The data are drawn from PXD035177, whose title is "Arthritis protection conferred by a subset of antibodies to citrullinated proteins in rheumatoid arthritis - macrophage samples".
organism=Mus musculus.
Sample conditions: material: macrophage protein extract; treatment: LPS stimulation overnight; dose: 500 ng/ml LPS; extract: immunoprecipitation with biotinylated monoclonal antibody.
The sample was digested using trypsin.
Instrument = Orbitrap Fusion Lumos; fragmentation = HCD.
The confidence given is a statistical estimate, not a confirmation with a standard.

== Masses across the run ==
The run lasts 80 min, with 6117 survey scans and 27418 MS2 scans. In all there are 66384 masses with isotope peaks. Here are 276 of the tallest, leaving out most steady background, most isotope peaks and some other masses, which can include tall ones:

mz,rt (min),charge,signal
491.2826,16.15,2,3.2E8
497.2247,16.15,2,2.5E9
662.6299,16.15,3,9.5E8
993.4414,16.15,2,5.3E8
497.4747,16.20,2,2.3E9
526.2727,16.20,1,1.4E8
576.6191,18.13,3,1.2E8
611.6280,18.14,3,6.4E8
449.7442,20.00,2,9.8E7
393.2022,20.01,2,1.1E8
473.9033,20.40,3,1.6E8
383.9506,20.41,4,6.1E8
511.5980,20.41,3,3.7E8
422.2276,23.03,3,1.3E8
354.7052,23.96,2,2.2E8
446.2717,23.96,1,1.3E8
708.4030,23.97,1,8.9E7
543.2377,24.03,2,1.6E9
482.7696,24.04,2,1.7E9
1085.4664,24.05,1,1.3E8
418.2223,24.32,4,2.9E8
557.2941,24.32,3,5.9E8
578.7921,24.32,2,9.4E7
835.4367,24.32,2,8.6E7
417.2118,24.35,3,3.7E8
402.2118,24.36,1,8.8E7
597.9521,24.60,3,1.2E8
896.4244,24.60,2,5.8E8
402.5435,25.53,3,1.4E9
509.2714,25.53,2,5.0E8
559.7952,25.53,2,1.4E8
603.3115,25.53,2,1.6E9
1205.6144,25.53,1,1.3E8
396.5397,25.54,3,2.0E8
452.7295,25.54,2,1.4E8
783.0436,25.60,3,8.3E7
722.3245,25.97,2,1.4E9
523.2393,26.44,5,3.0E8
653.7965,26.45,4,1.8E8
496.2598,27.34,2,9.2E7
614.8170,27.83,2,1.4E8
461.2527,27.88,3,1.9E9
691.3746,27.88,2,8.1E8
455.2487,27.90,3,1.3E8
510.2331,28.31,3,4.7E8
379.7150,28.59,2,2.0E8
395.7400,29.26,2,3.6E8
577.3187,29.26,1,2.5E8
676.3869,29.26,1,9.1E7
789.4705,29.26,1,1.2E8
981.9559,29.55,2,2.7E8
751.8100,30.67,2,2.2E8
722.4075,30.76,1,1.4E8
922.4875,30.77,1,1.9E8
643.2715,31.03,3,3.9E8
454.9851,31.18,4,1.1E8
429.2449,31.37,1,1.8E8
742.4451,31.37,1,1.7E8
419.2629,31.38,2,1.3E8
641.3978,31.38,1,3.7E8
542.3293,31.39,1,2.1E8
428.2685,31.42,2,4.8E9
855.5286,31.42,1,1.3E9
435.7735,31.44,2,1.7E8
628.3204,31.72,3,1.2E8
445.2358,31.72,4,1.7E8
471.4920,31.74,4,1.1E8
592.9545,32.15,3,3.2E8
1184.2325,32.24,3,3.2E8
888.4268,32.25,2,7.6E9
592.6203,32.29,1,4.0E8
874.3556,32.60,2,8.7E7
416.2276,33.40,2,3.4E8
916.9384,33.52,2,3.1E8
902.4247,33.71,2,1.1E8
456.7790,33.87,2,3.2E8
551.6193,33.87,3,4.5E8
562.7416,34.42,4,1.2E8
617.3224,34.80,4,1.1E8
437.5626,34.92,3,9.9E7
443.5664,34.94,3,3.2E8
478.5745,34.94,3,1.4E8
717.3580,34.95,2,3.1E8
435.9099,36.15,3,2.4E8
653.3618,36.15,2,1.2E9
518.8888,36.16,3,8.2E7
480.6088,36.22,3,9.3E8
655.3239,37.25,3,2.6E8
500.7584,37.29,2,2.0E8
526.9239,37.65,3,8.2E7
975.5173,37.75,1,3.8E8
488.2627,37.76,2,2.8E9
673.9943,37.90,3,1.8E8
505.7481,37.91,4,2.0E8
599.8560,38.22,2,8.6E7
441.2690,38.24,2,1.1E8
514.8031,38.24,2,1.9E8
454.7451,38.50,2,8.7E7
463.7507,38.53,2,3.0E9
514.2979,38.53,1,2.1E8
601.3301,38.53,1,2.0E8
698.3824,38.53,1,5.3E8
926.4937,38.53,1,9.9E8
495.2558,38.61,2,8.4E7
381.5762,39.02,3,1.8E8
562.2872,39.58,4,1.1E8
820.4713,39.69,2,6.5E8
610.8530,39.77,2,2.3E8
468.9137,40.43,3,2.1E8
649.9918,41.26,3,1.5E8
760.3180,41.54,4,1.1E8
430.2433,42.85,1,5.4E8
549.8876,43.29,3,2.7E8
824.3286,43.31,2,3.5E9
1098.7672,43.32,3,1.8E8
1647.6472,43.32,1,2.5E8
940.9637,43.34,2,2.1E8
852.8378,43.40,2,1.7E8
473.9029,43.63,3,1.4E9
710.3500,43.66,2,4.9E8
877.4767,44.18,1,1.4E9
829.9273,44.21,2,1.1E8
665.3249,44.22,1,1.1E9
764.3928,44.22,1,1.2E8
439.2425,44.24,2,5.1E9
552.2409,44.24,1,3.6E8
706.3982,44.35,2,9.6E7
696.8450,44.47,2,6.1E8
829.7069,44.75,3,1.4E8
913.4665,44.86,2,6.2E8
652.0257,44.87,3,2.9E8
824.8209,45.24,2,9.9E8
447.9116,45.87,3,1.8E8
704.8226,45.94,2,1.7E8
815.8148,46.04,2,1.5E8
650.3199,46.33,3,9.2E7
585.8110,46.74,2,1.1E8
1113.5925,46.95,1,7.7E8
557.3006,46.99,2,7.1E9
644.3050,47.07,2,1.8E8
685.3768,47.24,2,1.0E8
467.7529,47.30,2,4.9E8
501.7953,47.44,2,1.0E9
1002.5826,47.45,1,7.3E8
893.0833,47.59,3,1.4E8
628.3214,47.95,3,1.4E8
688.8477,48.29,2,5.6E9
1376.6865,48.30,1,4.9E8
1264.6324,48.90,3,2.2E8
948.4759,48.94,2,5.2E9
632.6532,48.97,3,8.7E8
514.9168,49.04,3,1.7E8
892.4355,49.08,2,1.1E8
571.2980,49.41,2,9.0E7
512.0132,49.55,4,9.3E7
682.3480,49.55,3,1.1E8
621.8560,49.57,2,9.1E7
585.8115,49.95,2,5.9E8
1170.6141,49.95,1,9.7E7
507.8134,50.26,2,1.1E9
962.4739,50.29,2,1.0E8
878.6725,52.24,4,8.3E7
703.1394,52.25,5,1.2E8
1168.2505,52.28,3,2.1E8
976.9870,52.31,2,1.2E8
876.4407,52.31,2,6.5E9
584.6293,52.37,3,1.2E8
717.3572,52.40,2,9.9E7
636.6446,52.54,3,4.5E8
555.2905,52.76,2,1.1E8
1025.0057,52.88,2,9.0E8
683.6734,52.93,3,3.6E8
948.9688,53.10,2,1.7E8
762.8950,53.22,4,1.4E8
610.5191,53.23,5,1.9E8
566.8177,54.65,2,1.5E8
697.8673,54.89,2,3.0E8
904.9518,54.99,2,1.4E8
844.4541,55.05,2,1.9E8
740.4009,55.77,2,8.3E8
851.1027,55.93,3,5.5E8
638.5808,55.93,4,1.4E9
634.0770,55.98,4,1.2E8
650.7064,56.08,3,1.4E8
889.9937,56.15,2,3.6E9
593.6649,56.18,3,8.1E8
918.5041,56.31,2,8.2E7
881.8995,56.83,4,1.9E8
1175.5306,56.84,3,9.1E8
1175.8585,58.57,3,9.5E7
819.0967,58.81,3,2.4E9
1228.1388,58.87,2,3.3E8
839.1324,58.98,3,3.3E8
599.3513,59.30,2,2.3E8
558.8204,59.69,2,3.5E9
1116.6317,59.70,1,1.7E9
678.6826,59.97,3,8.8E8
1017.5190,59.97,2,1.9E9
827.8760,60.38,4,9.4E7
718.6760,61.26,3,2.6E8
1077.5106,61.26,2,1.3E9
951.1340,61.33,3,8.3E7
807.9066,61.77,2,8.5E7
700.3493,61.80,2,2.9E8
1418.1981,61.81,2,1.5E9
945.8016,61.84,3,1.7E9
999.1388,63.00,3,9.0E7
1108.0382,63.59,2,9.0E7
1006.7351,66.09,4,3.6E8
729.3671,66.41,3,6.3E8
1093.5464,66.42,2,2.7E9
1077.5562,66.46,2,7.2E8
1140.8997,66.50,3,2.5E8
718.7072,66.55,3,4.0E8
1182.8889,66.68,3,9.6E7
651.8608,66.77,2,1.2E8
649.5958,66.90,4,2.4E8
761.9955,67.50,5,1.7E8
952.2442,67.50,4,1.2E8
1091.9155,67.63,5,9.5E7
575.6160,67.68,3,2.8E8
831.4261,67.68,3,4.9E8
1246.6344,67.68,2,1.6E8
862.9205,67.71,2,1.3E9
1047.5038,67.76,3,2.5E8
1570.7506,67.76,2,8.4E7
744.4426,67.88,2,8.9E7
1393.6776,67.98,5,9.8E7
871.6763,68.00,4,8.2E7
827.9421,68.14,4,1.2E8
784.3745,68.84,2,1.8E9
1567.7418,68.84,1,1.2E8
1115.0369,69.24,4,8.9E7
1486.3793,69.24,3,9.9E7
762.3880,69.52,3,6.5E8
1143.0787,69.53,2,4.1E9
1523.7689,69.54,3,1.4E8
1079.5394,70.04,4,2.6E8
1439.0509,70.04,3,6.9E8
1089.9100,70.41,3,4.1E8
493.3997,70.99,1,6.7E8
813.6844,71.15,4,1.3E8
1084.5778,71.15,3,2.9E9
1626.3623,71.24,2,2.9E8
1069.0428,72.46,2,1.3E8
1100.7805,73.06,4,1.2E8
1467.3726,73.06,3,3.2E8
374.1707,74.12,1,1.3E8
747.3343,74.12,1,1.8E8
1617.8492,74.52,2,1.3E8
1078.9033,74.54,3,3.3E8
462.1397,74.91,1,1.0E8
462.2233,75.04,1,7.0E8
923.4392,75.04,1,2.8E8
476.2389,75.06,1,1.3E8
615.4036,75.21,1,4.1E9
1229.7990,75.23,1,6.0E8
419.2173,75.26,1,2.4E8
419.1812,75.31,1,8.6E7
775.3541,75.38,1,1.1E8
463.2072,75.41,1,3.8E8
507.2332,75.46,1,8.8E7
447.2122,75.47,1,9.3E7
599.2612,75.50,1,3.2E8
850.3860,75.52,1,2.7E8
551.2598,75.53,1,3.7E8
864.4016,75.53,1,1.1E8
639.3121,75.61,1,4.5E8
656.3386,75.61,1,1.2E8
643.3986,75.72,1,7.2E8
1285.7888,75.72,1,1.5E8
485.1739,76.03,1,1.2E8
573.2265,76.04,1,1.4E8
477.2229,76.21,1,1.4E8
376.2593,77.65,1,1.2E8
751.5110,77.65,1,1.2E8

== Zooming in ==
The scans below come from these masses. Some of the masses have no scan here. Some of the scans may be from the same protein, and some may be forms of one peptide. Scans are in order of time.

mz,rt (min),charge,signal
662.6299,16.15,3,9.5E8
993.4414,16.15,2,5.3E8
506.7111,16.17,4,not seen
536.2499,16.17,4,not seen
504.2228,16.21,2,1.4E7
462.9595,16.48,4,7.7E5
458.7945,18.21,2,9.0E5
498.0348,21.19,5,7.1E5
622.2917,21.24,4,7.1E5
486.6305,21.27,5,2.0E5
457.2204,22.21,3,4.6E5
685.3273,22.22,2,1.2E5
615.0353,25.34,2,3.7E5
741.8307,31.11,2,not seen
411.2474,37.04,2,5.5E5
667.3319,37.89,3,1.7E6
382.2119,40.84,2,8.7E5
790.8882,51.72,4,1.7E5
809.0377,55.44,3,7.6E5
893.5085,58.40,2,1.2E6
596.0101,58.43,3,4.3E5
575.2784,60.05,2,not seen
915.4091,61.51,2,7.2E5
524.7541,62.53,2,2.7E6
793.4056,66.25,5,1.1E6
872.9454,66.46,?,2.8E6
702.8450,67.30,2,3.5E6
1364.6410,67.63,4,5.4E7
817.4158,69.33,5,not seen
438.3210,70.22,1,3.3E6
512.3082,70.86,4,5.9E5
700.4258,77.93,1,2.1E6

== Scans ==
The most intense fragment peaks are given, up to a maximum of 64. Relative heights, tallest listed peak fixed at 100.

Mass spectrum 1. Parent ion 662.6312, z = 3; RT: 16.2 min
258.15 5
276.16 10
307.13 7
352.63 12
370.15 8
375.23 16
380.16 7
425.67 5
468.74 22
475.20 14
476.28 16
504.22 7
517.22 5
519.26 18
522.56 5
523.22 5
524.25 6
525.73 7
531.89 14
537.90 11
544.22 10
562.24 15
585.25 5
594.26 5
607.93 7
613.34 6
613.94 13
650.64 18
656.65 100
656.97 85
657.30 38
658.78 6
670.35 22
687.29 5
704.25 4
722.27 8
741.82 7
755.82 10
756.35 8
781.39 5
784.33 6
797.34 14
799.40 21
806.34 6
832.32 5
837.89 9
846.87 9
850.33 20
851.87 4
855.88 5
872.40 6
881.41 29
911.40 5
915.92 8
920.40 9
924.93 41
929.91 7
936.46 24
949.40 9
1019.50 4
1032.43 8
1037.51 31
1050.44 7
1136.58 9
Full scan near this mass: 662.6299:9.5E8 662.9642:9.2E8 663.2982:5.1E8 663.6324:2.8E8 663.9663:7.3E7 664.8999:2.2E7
Leading candidate: HSSYSC[Carbamidomethyl]QVTHEGHTVEK (confident)
Peaks accounted for:
924.93: y16++
1037.51: y9
881.41: y15++
936.46: y8
468.74: y8++
799.40: y7
850.33: b7
519.26: y9++
476.28: y4
375.23: y3
562.24: b5
797.34: b14-H2O++
475.20: b4
352.63: b6-H2O++
276.16: y2
544.22: b5-H2O
755.82: b13++
949.40: b8
837.89: y14++
846.87: b15-H2O++
920.40: b16++
1136.58: y10
756.35: y13++
915.92: y16-H2O++
722.27: b6
1032.43: b9-H2O
1050.44: b9
525.73: b9++
806.34: b14++
658.78: b11++
613.34: y5
872.40: y15-H2O++
425.67: b7++
855.88: b15++
687.29: b12++
594.26: b10++
832.32: b7-H2O
911.40: b16-H2O++
781.39: y7-H2O
258.15: y2-H2O
585.25: b10-H2O++
1019.50: y9-H2O
704.25: b6-H2O

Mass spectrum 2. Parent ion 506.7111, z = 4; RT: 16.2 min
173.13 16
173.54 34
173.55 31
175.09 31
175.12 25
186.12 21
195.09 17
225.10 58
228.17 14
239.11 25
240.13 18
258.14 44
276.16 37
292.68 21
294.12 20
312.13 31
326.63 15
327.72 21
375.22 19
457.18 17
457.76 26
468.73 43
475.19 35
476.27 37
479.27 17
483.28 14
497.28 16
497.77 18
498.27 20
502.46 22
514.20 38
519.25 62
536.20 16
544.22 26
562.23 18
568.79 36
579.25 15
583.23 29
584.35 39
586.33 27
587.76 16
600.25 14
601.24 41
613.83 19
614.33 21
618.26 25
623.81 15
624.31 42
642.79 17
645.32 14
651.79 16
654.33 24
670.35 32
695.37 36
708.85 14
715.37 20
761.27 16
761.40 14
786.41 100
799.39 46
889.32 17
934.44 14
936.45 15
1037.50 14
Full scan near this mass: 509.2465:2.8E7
Leading candidate: unidentified

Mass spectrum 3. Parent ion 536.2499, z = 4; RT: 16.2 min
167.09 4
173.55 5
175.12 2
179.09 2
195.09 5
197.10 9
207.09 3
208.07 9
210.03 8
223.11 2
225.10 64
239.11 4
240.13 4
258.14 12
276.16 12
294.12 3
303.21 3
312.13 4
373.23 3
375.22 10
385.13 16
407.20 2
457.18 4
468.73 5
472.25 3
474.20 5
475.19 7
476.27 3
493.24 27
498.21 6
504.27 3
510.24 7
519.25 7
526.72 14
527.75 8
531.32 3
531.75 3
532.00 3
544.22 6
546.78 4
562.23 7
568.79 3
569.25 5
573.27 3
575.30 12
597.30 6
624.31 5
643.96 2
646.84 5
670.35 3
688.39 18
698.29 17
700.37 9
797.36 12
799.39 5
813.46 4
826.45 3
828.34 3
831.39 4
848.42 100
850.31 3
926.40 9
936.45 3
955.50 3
Leading candidate: no peptide assigned

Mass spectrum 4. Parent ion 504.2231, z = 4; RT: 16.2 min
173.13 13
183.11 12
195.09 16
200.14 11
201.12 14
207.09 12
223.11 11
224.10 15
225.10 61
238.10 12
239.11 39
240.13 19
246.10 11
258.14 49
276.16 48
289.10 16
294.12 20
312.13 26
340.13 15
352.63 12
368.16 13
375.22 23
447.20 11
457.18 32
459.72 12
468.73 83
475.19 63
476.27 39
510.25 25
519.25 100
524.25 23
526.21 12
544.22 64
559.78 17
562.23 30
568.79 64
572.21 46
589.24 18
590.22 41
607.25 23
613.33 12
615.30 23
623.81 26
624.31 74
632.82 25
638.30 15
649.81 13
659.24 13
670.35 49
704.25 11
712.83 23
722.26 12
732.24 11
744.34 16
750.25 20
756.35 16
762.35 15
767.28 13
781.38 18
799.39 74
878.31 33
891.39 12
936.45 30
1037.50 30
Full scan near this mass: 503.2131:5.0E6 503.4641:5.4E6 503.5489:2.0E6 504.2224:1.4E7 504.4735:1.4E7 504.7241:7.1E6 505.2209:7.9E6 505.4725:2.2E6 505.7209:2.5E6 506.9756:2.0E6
Relative to scan 1, the neutral mass is about 27.99 Da heavier. Recurring here: that scan's y3, y4, y5, y7, y8, y8++, y9 and y9++. Moved by the same mass: that scan's b5 to 590.22, b6 to 750.25, b7 to 878.31.
Leading candidate: HSSYS[Formyl]C[Carbamidomethyl]QVTHEGHTVEK (probable)
Peaks accounted for:
519.25: y9++
468.73: y8++
624.31: y11-NH3++
799.39: y7
568.79: y10++
475.19: b4
225.10: b2
258.14: y2-H2O
670.35: y6
276.16: y2
572.21: b5-H2O
590.22: b5
476.27: y4
239.11: internal TH
878.31: b7
457.18: b4-H2O
562.23: a5
936.45: y8
1037.50: y9
312.13: b3
623.81: y11-H2O++
510.25: y9-H2O++
632.82: y11++
375.22: y3
712.83: y12++
750.25: b6
294.12: b3-H2O
781.38: y7-H2O
559.78: y10-H2O++
195.09: internal GH
289.10: internal C[Carbamidomethyl]Q
201.12: internal VT
173.13: internal VT-CO
368.16: internal THE
238.10: b4++
207.09: b2-H2O
183.11: internal VT-H2O
613.33: y5
459.72: y8-H2O++
722.26: a6
447.20: a4
732.24: b6-H2O

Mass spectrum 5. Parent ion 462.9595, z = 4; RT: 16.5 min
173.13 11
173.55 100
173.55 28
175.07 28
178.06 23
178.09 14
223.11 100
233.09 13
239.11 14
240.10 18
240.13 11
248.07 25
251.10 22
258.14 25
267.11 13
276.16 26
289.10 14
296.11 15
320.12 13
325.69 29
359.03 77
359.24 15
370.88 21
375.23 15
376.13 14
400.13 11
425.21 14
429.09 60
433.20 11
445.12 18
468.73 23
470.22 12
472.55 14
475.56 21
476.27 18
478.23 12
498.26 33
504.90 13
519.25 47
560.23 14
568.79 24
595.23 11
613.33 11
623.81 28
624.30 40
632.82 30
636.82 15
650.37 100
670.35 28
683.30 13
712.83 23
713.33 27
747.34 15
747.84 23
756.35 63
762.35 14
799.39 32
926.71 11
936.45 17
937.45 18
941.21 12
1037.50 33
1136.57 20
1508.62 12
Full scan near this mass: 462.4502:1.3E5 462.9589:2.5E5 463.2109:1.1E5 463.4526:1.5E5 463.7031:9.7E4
Against scan 1, this peptide measures about 137.06 Da lighter. The peaks in common include that scan's y5, y7, y8, y8++, y9, y9++, y10 and y13++.
Leading candidate: SSYSC[Carbamidomethyl]QVTHEGHTVEK (confident)
Peaks accounted for:
756.35: y13++
519.25: y9++
624.30: y11-NH3++
1037.50: y9
799.39: y7
632.82: y11++
670.35: y6
175.07: b2
623.81: y11-H2O++
713.33: y12++ isotope
276.16: y2
258.14: y2-H2O
568.79: y10++
468.73: y8++
712.83: y12++
747.84: y13-NH3++
475.56: y12+++
1136.57: y10
937.45: y8 isotope
476.27: y4
936.45: y8
375.23: y3
747.34: y13-H2O++
376.13: internal SC[Carbamidomethyl]Q
320.12: b3-H2O
613.33: y5

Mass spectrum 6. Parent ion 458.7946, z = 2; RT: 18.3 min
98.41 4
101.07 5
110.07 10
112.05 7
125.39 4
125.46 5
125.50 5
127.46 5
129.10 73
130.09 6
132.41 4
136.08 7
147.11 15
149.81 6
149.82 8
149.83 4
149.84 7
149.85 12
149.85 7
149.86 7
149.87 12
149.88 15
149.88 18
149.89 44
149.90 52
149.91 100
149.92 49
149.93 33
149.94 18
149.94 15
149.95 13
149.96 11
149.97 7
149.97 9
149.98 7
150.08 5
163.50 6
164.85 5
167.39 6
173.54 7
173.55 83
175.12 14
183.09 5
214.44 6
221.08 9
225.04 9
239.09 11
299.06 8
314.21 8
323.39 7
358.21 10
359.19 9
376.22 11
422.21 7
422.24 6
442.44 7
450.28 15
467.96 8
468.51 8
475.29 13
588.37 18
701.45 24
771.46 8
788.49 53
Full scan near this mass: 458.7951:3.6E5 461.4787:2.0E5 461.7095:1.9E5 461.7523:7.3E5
Leading candidate: KSLLVQTK (confident)
Peaks accounted for:
129.10: y1-H2O
788.49: y7
701.45: y6
588.37: y5
450.28: parent-NH3++
147.11: y1
475.29: y4
376.22: y3
358.21: y3-H2O
359.19: y3-NH3
771.46: y7-NH3
130.09: y1-NH3
101.07: immonium Q

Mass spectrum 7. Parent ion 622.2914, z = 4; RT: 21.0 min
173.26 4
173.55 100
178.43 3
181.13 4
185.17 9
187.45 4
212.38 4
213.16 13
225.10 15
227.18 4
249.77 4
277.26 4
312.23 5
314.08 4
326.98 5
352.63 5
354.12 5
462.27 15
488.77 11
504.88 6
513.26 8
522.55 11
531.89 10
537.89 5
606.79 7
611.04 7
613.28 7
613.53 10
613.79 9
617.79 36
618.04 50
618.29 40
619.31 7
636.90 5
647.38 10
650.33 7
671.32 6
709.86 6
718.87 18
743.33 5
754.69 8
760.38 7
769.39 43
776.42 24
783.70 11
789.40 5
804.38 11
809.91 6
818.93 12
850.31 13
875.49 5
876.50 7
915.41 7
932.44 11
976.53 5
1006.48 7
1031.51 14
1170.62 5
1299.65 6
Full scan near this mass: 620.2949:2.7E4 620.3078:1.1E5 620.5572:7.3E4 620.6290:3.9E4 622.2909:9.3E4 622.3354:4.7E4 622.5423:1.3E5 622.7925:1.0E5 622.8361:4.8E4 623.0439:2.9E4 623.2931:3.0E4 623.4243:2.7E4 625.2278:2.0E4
Compared with scan 1, the neutral mass is about 500.26 Da heavier. Shared peaks include that scan's b7. Moved by the same mass, divided by the ion's charge: scan 1's y2 to 776.42 (y6 here), y3 to 875.49 (y7 here), y4 to 976.53 (y8 here), y8++ to 718.87 (y12++ here), y9++ to 769.39 (y13++ here).
Leading candidate: HSSYSC[Carbamidomethyl]QVTHEGHTVEK[Carbamidomethyl]SLSR (probable)
Peaks accounted for:
618.04: parent-NH3++++
769.39: y13++
618.29: parent-NH3++++ isotope
617.79: parent-H2O++++
776.42: y6
718.87: y12++
462.27: y4
225.10: b2
850.31: b7
818.93: y14++
783.70: y20+++
488.77: y8++
647.38: y5
754.69: y19+++
513.26: y13+++
650.33: y11++
760.38: y13-H2O++
1006.48: y17++
709.86: y12-H2O++
671.32: y17+++
809.91: y14-H2O++
537.89: b14+++
875.49: y7
352.63: b6-H2O++
1170.62: y10
976.53: y8

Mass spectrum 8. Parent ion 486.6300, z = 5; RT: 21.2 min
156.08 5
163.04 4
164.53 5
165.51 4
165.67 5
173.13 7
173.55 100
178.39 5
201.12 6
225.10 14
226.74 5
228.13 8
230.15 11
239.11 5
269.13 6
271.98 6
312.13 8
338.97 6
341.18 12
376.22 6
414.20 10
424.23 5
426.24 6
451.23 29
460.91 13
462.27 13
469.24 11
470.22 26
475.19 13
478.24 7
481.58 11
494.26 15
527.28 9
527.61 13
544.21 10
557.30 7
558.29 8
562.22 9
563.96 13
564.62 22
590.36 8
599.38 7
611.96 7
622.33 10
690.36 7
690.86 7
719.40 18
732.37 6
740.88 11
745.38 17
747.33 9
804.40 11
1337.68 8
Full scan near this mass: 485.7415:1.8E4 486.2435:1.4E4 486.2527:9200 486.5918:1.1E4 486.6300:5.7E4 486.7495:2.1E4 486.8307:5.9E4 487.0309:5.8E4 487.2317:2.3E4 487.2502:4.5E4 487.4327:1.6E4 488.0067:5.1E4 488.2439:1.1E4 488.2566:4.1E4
Compared with scan 7, this peptide measures about 57.02 Da lighter. Shared peaks include that scan's b2 and y4. Moved by the same mass, divided by the ion's charge: scan 7's y5 to 590.36, y6 to 719.40, y12++ to 690.36, y13++ to 740.88, y13+++ to 494.26.
Leading candidate: HSSYSC[Carbamidomethyl]QVTHEGHTVEKSLSR (confident)
Peaks accounted for:
719.40: y6
494.26: y13+++
225.10: b2
462.27: y4
475.19: b4
527.61: y14+++ isotope
740.88: y13++
544.21: b5-H2O
562.22: b5
527.28: y14+++
312.13: b3
590.36: y5
690.86: y12++ isotope
690.36: y12++
557.30: y10++
732.37: y13-NH3++

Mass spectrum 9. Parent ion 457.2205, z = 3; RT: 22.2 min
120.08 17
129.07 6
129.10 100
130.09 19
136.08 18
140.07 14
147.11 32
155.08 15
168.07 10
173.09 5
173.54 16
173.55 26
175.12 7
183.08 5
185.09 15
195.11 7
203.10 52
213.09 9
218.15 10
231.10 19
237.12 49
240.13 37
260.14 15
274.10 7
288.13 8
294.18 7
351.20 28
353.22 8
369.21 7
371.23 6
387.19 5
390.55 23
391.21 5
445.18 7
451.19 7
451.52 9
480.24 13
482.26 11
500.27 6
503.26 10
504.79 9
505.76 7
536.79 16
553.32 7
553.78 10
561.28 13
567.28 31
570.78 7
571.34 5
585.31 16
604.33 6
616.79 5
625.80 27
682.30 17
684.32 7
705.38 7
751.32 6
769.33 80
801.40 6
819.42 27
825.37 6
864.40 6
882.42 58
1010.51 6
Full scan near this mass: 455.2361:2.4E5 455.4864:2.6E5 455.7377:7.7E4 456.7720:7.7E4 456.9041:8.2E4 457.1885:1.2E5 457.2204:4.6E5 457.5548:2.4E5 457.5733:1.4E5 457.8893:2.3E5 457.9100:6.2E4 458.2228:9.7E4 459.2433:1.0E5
Leading candidate: TEEKISDSEGFK (confident)
Peaks accounted for:
129.10: y1-H2O
769.33: y7
882.42: y8
203.10: a2
147.11: y1
567.28: y5
351.20: y3
625.80: y11-H2O++
130.09: y1-NH3
231.10: b2
120.08: immonium F
682.30: y6
561.28: y10-H2O++
480.24: y4
213.09: b2-H2O
353.22: internal EKI-H2O
294.18: y2
505.76: y9++
274.10: internal SEG
864.40: y8-H2O
751.32: y7-H2O
371.23: internal EKI
500.27: internal EEKI
1010.51: y9
387.19: internal EEK

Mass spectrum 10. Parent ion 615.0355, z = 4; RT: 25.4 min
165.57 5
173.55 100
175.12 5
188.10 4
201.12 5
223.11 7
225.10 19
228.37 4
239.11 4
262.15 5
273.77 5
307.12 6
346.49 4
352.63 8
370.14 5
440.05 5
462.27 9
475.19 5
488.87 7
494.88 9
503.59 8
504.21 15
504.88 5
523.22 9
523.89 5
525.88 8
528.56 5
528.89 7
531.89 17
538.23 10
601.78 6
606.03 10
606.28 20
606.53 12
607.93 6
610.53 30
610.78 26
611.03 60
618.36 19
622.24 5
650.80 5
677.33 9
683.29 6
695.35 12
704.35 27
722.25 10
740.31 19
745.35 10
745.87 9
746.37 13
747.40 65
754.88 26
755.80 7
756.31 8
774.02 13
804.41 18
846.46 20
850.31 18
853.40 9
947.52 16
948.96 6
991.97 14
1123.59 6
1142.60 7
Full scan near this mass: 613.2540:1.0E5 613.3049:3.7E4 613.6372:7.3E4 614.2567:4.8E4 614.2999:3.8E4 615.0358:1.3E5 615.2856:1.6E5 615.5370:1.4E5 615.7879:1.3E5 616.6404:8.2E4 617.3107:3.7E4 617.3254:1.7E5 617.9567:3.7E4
Relative to scan 8, this peptide measures about 28.00 Da heavier. Shared peaks include scan 8's b2, b4 and y4. Moved by the same mass, divided by the ion's charge: that scan's y5 to 618.36, y6 to 747.40, y12++ to 704.35, y13++ to 754.88, y13+++ to 503.59.
Leading candidate: HSSYSC[Carbamidomethyl]QVTHEGHTVEK[Formyl]SLSR (probable); else HSSYSC[Carbamidomethyl]QVTHEGHTVEKS[Formyl]LSR (unlikely)
Peaks accounted for, assuming the first:
747.40: y6
611.03: parent-NH3++++ isotope
610.53: parent-H2O++++
704.35: y12++
754.88: y13++
610.78: parent-NH3++++
846.46: y7
225.10: b2
618.36: y5
850.31: b7
804.41: y14++
947.52: y8
504.21: b13+++
991.97: y17++
746.37: y13-NH3++
774.02: y20+++
695.35: y12-H2O++
722.25: b6
462.27: y4
745.87: y13-H2O++
503.59: y13+++
352.63: b6-H2O++
756.31: b13++ isotope
755.80: b13++
1123.59: y10-H2O
475.19: b4
175.12: y1
201.12: internal VT
262.15: y2
239.11: internal TH

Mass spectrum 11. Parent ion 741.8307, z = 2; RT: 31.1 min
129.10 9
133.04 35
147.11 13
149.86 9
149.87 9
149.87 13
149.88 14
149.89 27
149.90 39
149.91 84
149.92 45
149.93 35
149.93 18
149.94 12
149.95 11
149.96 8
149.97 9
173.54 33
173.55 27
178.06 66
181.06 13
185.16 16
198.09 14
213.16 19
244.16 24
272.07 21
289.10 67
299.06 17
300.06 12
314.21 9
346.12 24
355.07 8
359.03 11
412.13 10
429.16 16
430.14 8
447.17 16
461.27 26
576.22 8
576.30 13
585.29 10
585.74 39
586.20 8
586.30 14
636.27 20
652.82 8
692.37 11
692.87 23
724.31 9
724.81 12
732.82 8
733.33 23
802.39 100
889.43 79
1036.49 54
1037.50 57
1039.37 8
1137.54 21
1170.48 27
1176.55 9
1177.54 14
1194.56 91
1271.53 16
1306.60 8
Leading candidate: C[Carbamidomethyl]QGTFSPEDNSIK (confident)
Peaks accounted for:
802.39: y7
1194.56: y11
889.43: y8
289.10: b2
1037.50: y9 isotope
1036.49: y9
133.04: a1
461.27: y4
346.12: b3
1137.54: y10
272.07: b2-NH3
429.16: b4-H2O
447.17: b4
1177.54: y11-NH3
576.30: y5
147.11: y1
129.10: y1-H2O
1176.55: y11-H2O
732.82: parent-H2O++
430.14: b4-NH3
576.22: b5-H2O

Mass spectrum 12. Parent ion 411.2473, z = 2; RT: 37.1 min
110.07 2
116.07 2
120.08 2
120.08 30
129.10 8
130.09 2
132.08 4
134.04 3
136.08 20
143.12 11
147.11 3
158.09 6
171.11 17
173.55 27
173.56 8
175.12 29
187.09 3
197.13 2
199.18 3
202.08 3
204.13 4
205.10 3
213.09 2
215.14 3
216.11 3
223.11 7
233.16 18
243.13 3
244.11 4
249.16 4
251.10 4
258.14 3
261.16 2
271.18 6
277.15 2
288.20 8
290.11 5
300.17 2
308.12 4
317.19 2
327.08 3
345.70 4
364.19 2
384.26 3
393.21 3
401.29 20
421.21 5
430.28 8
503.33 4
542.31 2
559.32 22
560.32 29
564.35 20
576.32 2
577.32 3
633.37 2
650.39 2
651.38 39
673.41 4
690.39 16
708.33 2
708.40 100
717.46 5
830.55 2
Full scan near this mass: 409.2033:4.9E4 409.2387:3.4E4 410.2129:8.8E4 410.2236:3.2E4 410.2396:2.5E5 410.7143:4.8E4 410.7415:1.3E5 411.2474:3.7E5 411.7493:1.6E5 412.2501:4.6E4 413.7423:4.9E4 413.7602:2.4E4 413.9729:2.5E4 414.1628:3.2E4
Leading candidate: LGSYLIR (confident)
Peaks accounted for:
708.40: y6
651.38: y5
175.12: y1
401.29: y3
136.08: immonium Y
564.35: y4
171.11: b2
690.39: y6-H2O
143.12: a2
288.20: y2
223.11: internal SY-CO
271.18: y2-NH3
158.09: y1-NH3
421.21: b4
290.11: internal GSY-H2O
249.16: internal YL-CO
308.12: internal GSY
251.10: internal SY
345.70: y6-H2O++
393.21: a4
258.14: b3
384.26: y3-NH3
277.15: internal YL
364.19: internal SYL
317.19: y5-H2O++
633.37: y5-H2O

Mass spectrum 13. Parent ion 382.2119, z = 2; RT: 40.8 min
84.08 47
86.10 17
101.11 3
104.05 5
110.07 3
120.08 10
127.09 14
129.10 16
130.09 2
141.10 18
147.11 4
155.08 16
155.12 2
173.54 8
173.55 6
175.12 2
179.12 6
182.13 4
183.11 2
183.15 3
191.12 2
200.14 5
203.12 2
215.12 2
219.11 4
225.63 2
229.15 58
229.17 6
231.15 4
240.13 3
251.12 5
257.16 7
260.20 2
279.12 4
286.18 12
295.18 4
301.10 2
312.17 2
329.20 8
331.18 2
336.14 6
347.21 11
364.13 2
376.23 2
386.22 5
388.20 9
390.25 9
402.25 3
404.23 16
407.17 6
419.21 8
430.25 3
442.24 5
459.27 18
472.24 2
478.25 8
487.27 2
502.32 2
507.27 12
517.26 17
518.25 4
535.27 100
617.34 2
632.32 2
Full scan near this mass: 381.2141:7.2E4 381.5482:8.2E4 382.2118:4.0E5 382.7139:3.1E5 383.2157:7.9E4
Leading candidate: KAFMGPL (probable)
Peaks accounted for:
535.27: b5
229.15: y2
84.08: immonium K-NH3
86.10: immonium L/I
517.26: b5-H2O
155.08: internal GP
127.09: internal GP-CO
507.27: a5
286.18: y3
347.21: b3
120.08: immonium F
329.20: b3-H2O
478.25: b4
407.17: internal AFMG
336.14: internal FMG
104.05: immonium M
200.14: b2
251.12: internal FM-CO
182.13: b2-H2O
219.11: internal AF
279.12: internal FM
101.11: a1
183.11: b2-NH3
191.12: internal AF-CO
632.32: b6

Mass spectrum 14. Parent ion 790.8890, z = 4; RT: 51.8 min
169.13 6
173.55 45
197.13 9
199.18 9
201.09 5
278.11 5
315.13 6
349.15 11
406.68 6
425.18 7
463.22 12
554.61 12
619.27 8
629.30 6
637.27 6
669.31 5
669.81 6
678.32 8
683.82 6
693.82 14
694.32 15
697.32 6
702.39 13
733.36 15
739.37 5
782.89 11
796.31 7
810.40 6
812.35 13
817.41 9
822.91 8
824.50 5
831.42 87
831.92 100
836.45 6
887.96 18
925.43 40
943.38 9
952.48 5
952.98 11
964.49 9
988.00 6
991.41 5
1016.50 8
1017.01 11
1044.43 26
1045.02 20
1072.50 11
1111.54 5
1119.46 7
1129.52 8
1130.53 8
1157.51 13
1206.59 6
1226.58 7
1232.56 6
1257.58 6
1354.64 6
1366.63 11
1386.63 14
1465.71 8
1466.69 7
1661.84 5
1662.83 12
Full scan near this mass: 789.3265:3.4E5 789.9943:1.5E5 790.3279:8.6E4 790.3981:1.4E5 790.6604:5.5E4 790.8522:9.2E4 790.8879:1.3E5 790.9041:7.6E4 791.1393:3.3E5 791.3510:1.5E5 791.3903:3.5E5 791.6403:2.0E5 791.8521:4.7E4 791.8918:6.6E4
Leading candidate: IPREENADFGGAELPVVC[Carbamidomethyl]GNAQGFLDKEK (confident)
Peaks accounted for:
831.92: y15++ isotope
831.42: y15++
925.43: b8
1045.02: y20++
887.96: y16++
733.36: y13++
694.32: b13++ isotope
1386.63: b13
693.82: b13++
463.22: b8++
554.61: y15+++
1072.50: b9
952.98: y17++ isotope
1017.01: y19++ isotope
1366.63: y12
782.89: y14++
197.13: internal PV
822.91: y15-NH3++
1016.50: y19++
1465.71: y13
1130.53: b10 isotope
1129.52: b10
1466.69: y27-H2O++
629.30: b12++
1257.58: b12
315.13: internal ENA
810.40: b7
836.45: y7
1206.59: y11
988.00: y18++
683.82: y12++
169.13: internal PV-CO
697.32: internal PREENA
201.09: internal AE
739.37: b6
1661.84: y15
952.48: y17++

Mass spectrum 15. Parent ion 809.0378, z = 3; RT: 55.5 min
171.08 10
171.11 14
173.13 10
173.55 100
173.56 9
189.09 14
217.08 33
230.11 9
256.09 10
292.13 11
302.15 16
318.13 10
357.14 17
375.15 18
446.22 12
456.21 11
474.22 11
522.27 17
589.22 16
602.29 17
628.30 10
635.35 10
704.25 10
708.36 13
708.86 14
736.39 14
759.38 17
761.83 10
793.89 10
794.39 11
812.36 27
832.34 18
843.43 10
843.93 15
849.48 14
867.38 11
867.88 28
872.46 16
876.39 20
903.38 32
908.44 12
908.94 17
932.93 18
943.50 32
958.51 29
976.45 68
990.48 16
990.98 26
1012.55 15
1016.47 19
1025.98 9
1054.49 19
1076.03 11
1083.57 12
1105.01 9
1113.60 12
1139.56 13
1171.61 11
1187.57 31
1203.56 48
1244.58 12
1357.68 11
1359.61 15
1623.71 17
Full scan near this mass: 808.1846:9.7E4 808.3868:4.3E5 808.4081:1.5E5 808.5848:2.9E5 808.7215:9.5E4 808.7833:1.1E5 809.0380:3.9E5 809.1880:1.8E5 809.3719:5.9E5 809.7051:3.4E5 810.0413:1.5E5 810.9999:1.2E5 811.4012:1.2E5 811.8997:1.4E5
Leading candidate: none found

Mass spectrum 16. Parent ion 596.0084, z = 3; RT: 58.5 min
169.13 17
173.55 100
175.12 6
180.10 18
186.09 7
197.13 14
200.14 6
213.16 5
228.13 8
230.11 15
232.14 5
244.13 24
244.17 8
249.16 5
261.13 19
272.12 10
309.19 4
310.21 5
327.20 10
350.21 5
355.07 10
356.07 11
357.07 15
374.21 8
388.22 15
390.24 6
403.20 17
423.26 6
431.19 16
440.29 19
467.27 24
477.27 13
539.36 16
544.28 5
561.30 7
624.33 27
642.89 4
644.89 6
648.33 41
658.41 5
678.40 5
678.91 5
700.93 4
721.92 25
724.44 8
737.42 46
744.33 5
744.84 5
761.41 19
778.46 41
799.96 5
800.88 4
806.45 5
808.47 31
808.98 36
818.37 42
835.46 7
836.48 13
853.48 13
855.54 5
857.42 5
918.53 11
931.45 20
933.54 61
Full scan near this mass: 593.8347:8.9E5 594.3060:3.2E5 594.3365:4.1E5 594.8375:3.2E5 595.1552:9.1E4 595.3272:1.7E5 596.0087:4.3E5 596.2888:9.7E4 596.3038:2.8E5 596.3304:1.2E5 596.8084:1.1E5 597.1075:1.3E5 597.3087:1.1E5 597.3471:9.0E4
Leading candidate: QVVLVGQEPVLFSGSVK (confident)
Peaks accounted for:
933.54: y9
737.42: y7
624.33: y6
244.13: internal GSV
467.27: y9++
440.29: b4
539.36: b5
836.48: y8
477.27: y5
853.48: b8
327.20: b3
724.44: b7
228.13: b2
835.46: b8-H2O
423.26: b4-NH3
390.24: y4
200.14: a2
310.21: internal PVL
309.19: b3-H2O

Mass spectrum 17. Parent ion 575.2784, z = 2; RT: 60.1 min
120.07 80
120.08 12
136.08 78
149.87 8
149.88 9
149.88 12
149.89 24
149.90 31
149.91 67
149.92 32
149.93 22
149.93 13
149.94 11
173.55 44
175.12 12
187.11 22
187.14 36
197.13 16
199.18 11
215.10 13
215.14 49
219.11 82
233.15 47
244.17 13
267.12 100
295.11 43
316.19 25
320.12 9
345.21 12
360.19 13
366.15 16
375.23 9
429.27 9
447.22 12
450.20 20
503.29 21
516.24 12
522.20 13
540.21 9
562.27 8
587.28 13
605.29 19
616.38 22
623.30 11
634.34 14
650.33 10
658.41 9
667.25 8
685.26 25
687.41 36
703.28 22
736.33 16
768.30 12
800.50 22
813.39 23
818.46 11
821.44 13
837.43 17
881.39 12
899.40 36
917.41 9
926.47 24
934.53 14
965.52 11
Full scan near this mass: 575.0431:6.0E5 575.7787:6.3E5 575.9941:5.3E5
Leading candidate: YMASSYLTLT (confident)
Peaks accounted for:
267.12: a2
120.07: y1
136.08: immonium Y
215.14: y2-H2O
233.15: y2
295.11: b2
899.40: b8-H2O
685.26: b6-H2O
316.19: y3-H2O
703.28: b6
837.43: y8-H2O
366.15: b3
522.20: b5-H2O
540.21: b5
917.41: b8
429.27: y4-H2O

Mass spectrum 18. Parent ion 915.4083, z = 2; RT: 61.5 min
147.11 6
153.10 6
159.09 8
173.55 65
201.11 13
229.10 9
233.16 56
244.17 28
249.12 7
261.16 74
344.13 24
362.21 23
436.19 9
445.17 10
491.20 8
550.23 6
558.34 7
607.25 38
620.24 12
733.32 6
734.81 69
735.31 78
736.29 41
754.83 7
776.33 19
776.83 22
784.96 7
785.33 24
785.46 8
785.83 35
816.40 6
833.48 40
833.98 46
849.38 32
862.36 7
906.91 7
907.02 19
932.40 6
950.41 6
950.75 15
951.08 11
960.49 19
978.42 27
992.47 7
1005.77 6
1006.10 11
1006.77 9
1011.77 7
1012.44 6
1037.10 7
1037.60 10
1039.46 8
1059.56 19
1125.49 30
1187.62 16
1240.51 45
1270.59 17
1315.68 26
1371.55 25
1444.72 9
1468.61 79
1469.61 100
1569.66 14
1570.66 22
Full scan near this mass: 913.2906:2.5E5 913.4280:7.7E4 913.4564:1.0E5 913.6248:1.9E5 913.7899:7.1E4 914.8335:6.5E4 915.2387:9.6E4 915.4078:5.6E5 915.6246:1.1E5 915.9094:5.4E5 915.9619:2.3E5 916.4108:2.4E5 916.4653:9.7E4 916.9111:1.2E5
Leading candidate: LFTPMDFEIEGNC[Carbamidomethyl]EK (confident)
Peaks accounted for:
1469.61: y12 isotope
1468.61: y12
735.31: y12++ isotope
261.16: b2
734.81: y12++
233.16: a2
1240.51: y10
736.29: y6
607.25: y5
785.83: y13++ isotope
849.38: y7
1125.49: y9
978.42: y8
1371.55: y11
344.13: internal PMD
785.33: y13++
362.21: b3
1570.66: y13 isotope
776.83: y13-H2O++ isotope
776.33: y13-H2O++
1569.66: y13
201.11: internal PM-CO
620.24: internal PMDFE
445.17: internal TPMD
229.10: internal PM
436.19: y3
491.20: internal PMDF
249.12: internal FT
733.32: internal PMDFEI
550.23: y4
147.11: y1

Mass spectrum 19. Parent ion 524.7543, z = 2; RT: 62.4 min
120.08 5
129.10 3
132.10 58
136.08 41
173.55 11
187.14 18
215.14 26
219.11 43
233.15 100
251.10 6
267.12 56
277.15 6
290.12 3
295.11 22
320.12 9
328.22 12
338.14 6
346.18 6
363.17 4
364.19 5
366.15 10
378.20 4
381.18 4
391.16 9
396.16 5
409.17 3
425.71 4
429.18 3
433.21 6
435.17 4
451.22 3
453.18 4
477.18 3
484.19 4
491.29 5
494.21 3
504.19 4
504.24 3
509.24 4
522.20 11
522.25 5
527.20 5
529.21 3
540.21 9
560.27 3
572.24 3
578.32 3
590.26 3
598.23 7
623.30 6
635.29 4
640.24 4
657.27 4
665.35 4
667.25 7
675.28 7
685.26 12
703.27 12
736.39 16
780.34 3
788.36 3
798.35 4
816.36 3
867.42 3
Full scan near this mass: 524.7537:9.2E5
Relative to scan 17, the neutral mass is about 101.05 Da lighter. Recurring here: scan 17's b2, b3, b5 and b6. Shifted by that mass: that scan's b8 to 816.36 (b7 here), y2 to 132.10 (y1 here).
Leading candidate: YMASSYLTL (confident)
Peaks accounted for:
233.15: y2
132.10: y1
267.12: a2
136.08: immonium Y
215.14: y2-H2O
295.11: b2
736.39: y7-H2O
703.27: b6
328.22: y3-H2O
685.26: b6-H2O
522.20: b5-H2O
366.15: b3
540.21: b5
320.12: internal SSY-H2O
675.28: a6
251.10: internal SY
277.15: internal YL
346.18: internal SYL-H2O
338.14: internal SSY
491.29: y4-H2O
364.19: internal SYL
665.35: y6-H2O
453.18: b4
798.35: b7-H2O
435.17: b4-H2O
378.20: internal YLT
816.36: b7
867.42: y8-H2O
578.32: y5-H2O
788.36: a7
290.12: internal MAS
451.22: internal SSYL
409.17: internal ASSY

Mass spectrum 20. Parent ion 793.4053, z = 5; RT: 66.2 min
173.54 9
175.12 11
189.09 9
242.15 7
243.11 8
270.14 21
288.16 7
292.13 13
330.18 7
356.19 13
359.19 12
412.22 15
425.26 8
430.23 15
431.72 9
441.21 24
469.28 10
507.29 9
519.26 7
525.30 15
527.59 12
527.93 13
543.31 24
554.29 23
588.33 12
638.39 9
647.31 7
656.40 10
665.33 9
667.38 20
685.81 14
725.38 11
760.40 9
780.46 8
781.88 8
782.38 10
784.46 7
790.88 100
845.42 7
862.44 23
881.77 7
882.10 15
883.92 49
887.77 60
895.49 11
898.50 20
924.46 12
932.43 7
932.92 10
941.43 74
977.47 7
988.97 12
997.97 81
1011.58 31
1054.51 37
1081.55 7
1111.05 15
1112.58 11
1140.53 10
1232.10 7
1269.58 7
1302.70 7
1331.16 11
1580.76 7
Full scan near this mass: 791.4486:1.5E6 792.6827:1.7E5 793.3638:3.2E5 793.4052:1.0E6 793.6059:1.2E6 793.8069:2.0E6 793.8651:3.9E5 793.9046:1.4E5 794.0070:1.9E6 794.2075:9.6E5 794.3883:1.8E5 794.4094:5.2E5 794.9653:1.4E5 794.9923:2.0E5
Leading candidate: STVAALLQNLYQPTGGQLLLDGEPLTEYDHHYLHR (confident)
Peaks accounted for:
790.88: y12++
997.97: y16++
941.43: y15++
887.77: y23+++
883.92: y14++
1054.51: y17++
1011.58: b10
441.21: internal PTGGQ
543.31: b6
554.29: internal PTGGQL
862.44: y6
270.14: b3-H2O
898.50: b9
525.30: b6-H2O
1111.05: y18++
430.23: b5
412.22: b5-H2O
685.81: y10++
356.19: internal LQN
292.13: internal YQ
527.93: y12+++ isotope
359.19: b4
588.33: y4
988.97: y16-H2O++
527.59: y12+++
175.12: y1
1331.16: y23++
725.38: y5
656.40: b7
782.38: y12-H2O++ isotope
469.28: internal LLQN
1140.53: y8
932.92: y15-NH3++
431.72: y6++
189.09: b2
638.39: b7-H2O
781.88: y12-H2O++
425.26: y3
243.11: internal QN
242.15: internal LQ
1269.58: y9
977.47: y7
1232.10: y21++
1302.70: b12
288.16: b3
932.43: y15-H2O++
845.42: y6-NH3
1580.76: y12
519.26: internal QNLY
784.46: b8

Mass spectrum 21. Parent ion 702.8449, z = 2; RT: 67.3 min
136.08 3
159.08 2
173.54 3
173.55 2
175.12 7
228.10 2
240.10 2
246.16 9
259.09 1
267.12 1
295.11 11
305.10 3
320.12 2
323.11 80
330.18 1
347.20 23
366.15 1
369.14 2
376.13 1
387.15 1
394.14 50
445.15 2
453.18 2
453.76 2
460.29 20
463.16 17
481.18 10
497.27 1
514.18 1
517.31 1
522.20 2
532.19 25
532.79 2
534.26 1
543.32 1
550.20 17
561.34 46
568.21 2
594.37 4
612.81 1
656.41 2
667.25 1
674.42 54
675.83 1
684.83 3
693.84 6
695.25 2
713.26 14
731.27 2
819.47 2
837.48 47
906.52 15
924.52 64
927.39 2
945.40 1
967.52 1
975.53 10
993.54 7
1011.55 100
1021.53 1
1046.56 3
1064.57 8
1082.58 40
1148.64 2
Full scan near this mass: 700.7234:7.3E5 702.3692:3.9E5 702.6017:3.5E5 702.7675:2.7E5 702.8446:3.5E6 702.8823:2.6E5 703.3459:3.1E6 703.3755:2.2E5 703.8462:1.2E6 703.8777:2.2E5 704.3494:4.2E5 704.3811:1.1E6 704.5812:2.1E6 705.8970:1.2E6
Leading candidate: [Formyl]-YMASSYLTLTAR (probable)
Peaks accounted for:
1011.55: y9
323.11: b2
924.52: y8
674.42: y6
394.14: b3
837.48: y7
561.34: y5
1082.58: y10
347.20: y3
460.29: y4
463.16: b4-H2O
550.20: b5-H2O
713.26: b6-H2O
295.11: a2
481.18: b4
246.16: y2
1064.57: y10-H2O
175.12: y1
993.54: y9-H2O
693.84: parent-H2O++
136.08: immonium Y
305.10: b2-H2O
159.08: internal AS
927.39: b8-H2O
532.79: y10-H2O++
453.76: y8-H2O++
731.27: b6
819.47: y7-H2O
453.18: a4
568.21: b5
656.41: y6-H2O
945.40: b8
330.18: y3-NH3
366.15: a3
543.32: y5-H2O
376.13: b3-H2O
497.27: y9-H2O++

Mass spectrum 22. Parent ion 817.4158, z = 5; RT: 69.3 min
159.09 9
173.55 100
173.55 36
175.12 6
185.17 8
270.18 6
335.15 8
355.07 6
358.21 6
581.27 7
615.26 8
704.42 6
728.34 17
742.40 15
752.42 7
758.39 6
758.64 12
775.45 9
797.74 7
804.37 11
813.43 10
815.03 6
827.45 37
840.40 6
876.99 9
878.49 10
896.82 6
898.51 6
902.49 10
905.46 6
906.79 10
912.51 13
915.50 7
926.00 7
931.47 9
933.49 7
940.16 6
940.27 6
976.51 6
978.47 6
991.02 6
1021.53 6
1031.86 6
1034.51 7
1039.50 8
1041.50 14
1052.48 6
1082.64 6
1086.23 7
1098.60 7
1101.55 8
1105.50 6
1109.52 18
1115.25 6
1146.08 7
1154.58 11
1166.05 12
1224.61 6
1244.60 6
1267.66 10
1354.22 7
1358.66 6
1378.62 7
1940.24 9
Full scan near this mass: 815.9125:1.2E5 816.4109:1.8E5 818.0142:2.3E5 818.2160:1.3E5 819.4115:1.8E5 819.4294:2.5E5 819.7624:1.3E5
Leading candidate: MRPDDIVYDC[Carbamidomethyl]LPLYHSAGNIVGIGQC[Carbamidomethyl]LLHGMTVVIR (probable)
Peaks accounted for:
827.45: y15++
1109.52: b19++
728.34: b6
742.40: y13++
912.51: y8
1166.05: b20++
902.49: y25+++
775.45: y7
876.99: y16++
615.26: b5
1378.62: b11
1086.23: y29+++
1031.86: y28+++
1021.53: parent++++
175.12: y1
270.18: internal IVG
1105.50: b9
1052.48: b18++

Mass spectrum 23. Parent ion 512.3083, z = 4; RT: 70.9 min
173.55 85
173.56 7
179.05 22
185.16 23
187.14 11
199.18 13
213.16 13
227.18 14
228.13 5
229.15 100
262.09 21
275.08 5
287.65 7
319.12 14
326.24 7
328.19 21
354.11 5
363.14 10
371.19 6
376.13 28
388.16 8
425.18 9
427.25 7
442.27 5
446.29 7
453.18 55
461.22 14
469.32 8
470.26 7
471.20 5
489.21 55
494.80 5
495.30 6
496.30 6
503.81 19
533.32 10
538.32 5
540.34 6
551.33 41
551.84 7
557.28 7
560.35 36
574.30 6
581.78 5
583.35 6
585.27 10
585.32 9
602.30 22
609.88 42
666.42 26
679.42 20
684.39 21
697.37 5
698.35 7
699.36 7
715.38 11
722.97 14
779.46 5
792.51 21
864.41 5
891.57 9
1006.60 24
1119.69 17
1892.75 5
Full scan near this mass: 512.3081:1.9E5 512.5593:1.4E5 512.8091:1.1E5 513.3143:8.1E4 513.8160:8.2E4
Leading candidate: TC[Carbamidomethyl]NLILIVLDVLKPLGHK (confident)
Peaks accounted for:
489.21: b4
609.88: y11++
551.33: y5
560.35: y10++
376.13: b3
666.42: y12++
1006.60: y9
185.16: internal IV-CO
602.30: b5
792.51: y7
328.19: internal VLD
262.09: b2
679.42: y6
503.81: y9++
1119.69: y10
227.18: internal LI
722.97: y13++
461.22: a4
199.18: internal LI-CO
213.16: internal IV
715.38: b6
585.27: b5-NH3
891.57: y8
388.16: internal C[Carbamidomethyl]NL
446.29: y8++
427.25: internal VLDV
326.24: internal LIV
698.35: b6-NH3
495.30: y9-H2O++ isotope
574.30: a5
697.37: b6-H2O
471.20: b4-H2O
275.08: internal C[Carbamidomethyl]N
228.13: internal NL
494.80: y9-H2O++

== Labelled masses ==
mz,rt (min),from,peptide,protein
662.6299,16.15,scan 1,HSSYSC[Carbamidomethyl]QVTHEGHTVEK,Ig lambda-1 chain C region (P01843)
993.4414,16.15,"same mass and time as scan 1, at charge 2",HSSYSC[Carbamidomethyl]QVTHEGHTVEK,Ig lambda-1 chain C region (P01843)
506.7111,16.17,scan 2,unknown,-
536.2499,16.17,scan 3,unknown,-
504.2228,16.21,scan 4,HSSYS[Formyl]C[Carbamidomethyl]QVTHEGHTVEK,Ig lambda-1 chain C region (P01843)
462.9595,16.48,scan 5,SSYSC[Carbamidomethyl]QVTHEGHTVEK,Ig lambda-1 chain C region (P01843)
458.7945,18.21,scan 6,KSLLVQTK,Rpl3
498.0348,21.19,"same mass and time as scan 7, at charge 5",HSSYSC[Carbamidomethyl]QVTHEGHTVEK[Carbamidomethyl]SLSR,Ig lambda-1 chain C region (P01843)
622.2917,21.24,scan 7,HSSYSC[Carbamidomethyl]QVTHEGHTVEK[Carbamidomethyl]SLSR,Ig lambda-1 chain C region (P01843)
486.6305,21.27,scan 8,HSSYSC[Carbamidomethyl]QVTHEGHTVEKSLSR,Ig lambda-1 chain C region (P01843)
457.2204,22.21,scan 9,TEEKISDSEGFK,Sfpq
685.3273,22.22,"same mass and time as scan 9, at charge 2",TEEKISDSEGFK,Sfpq
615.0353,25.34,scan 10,HSSYSC[Carbamidomethyl]QVTHEGHTVEK[Formyl]SLSR (site uncertain),Ig lambda-1 chain C region (P01843)
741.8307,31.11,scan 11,C[Carbamidomethyl]QGTFSPEDNSIK,Fcgr4
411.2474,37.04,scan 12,LGSYLIR,Sp100
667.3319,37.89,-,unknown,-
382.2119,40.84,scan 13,KAFMGPL,Rpl3
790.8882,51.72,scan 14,IPREENADFGGAELPVVC[Carbamidomethyl]GNAQGFLDKEK,Sp100
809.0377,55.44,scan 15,unknown,-
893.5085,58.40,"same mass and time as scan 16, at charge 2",QVVLVGQEPVLFSGSVK,Tap2
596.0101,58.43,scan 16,QVVLVGQEPVLFSGSVK,Tap2
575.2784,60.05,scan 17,YMASSYLTLT,Ig lambda-1 chain C region (P01843)
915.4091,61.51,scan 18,LFTPMDFEIEGNC[Carbamidomethyl]EK,Sp100
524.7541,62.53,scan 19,YMASSYLTL,Ig lambda-1 chain C region (P01843)
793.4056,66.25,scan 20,STVAALLQNLYQPTGGQLLLDGEPLTEYDHHYLHR,Tap2
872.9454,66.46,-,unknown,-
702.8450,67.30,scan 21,[Formyl]-YMASSYLTLTAR,Ig lambda-1 chain C region (P01843)
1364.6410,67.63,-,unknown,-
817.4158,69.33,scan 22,MRPDDIVYDC[Carbamidomethyl]LPLYHSAGNIVGIGQC[Carbamidomethyl]LLHGMTVVIR,Slc27a4
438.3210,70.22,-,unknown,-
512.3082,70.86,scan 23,TC[Carbamidomethyl]NLILIVLDVLKPLGHK,Drg1
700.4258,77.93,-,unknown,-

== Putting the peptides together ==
- Scans 1, 4, 5, 7, 8, 10, 17, 19 and 21: 6 peptides of Ig lambda-1 chain C region (P01843). These scans cover residues 65-76 and 81-101 of its 105 residues.
- Scans 6 and 13: 2 peptides of Large ribosomal subunit protein uL3 (Rpl3, P27659). These scans cover residues 349-356 and 386-392 of its 403 residues.
- Scans 12, 14 and 18: 3 peptides of Nuclear autoantigen Sp-100 (Sp100, O35892). These scans cover residues 336-342, 375-403 and 420-434 of its 482 residues.
- Scans 16 and 20: 2 peptides of Antigen peptide transporter 2 (Tap2, P36371). These scans cover residues 509-560 of its 702 residues.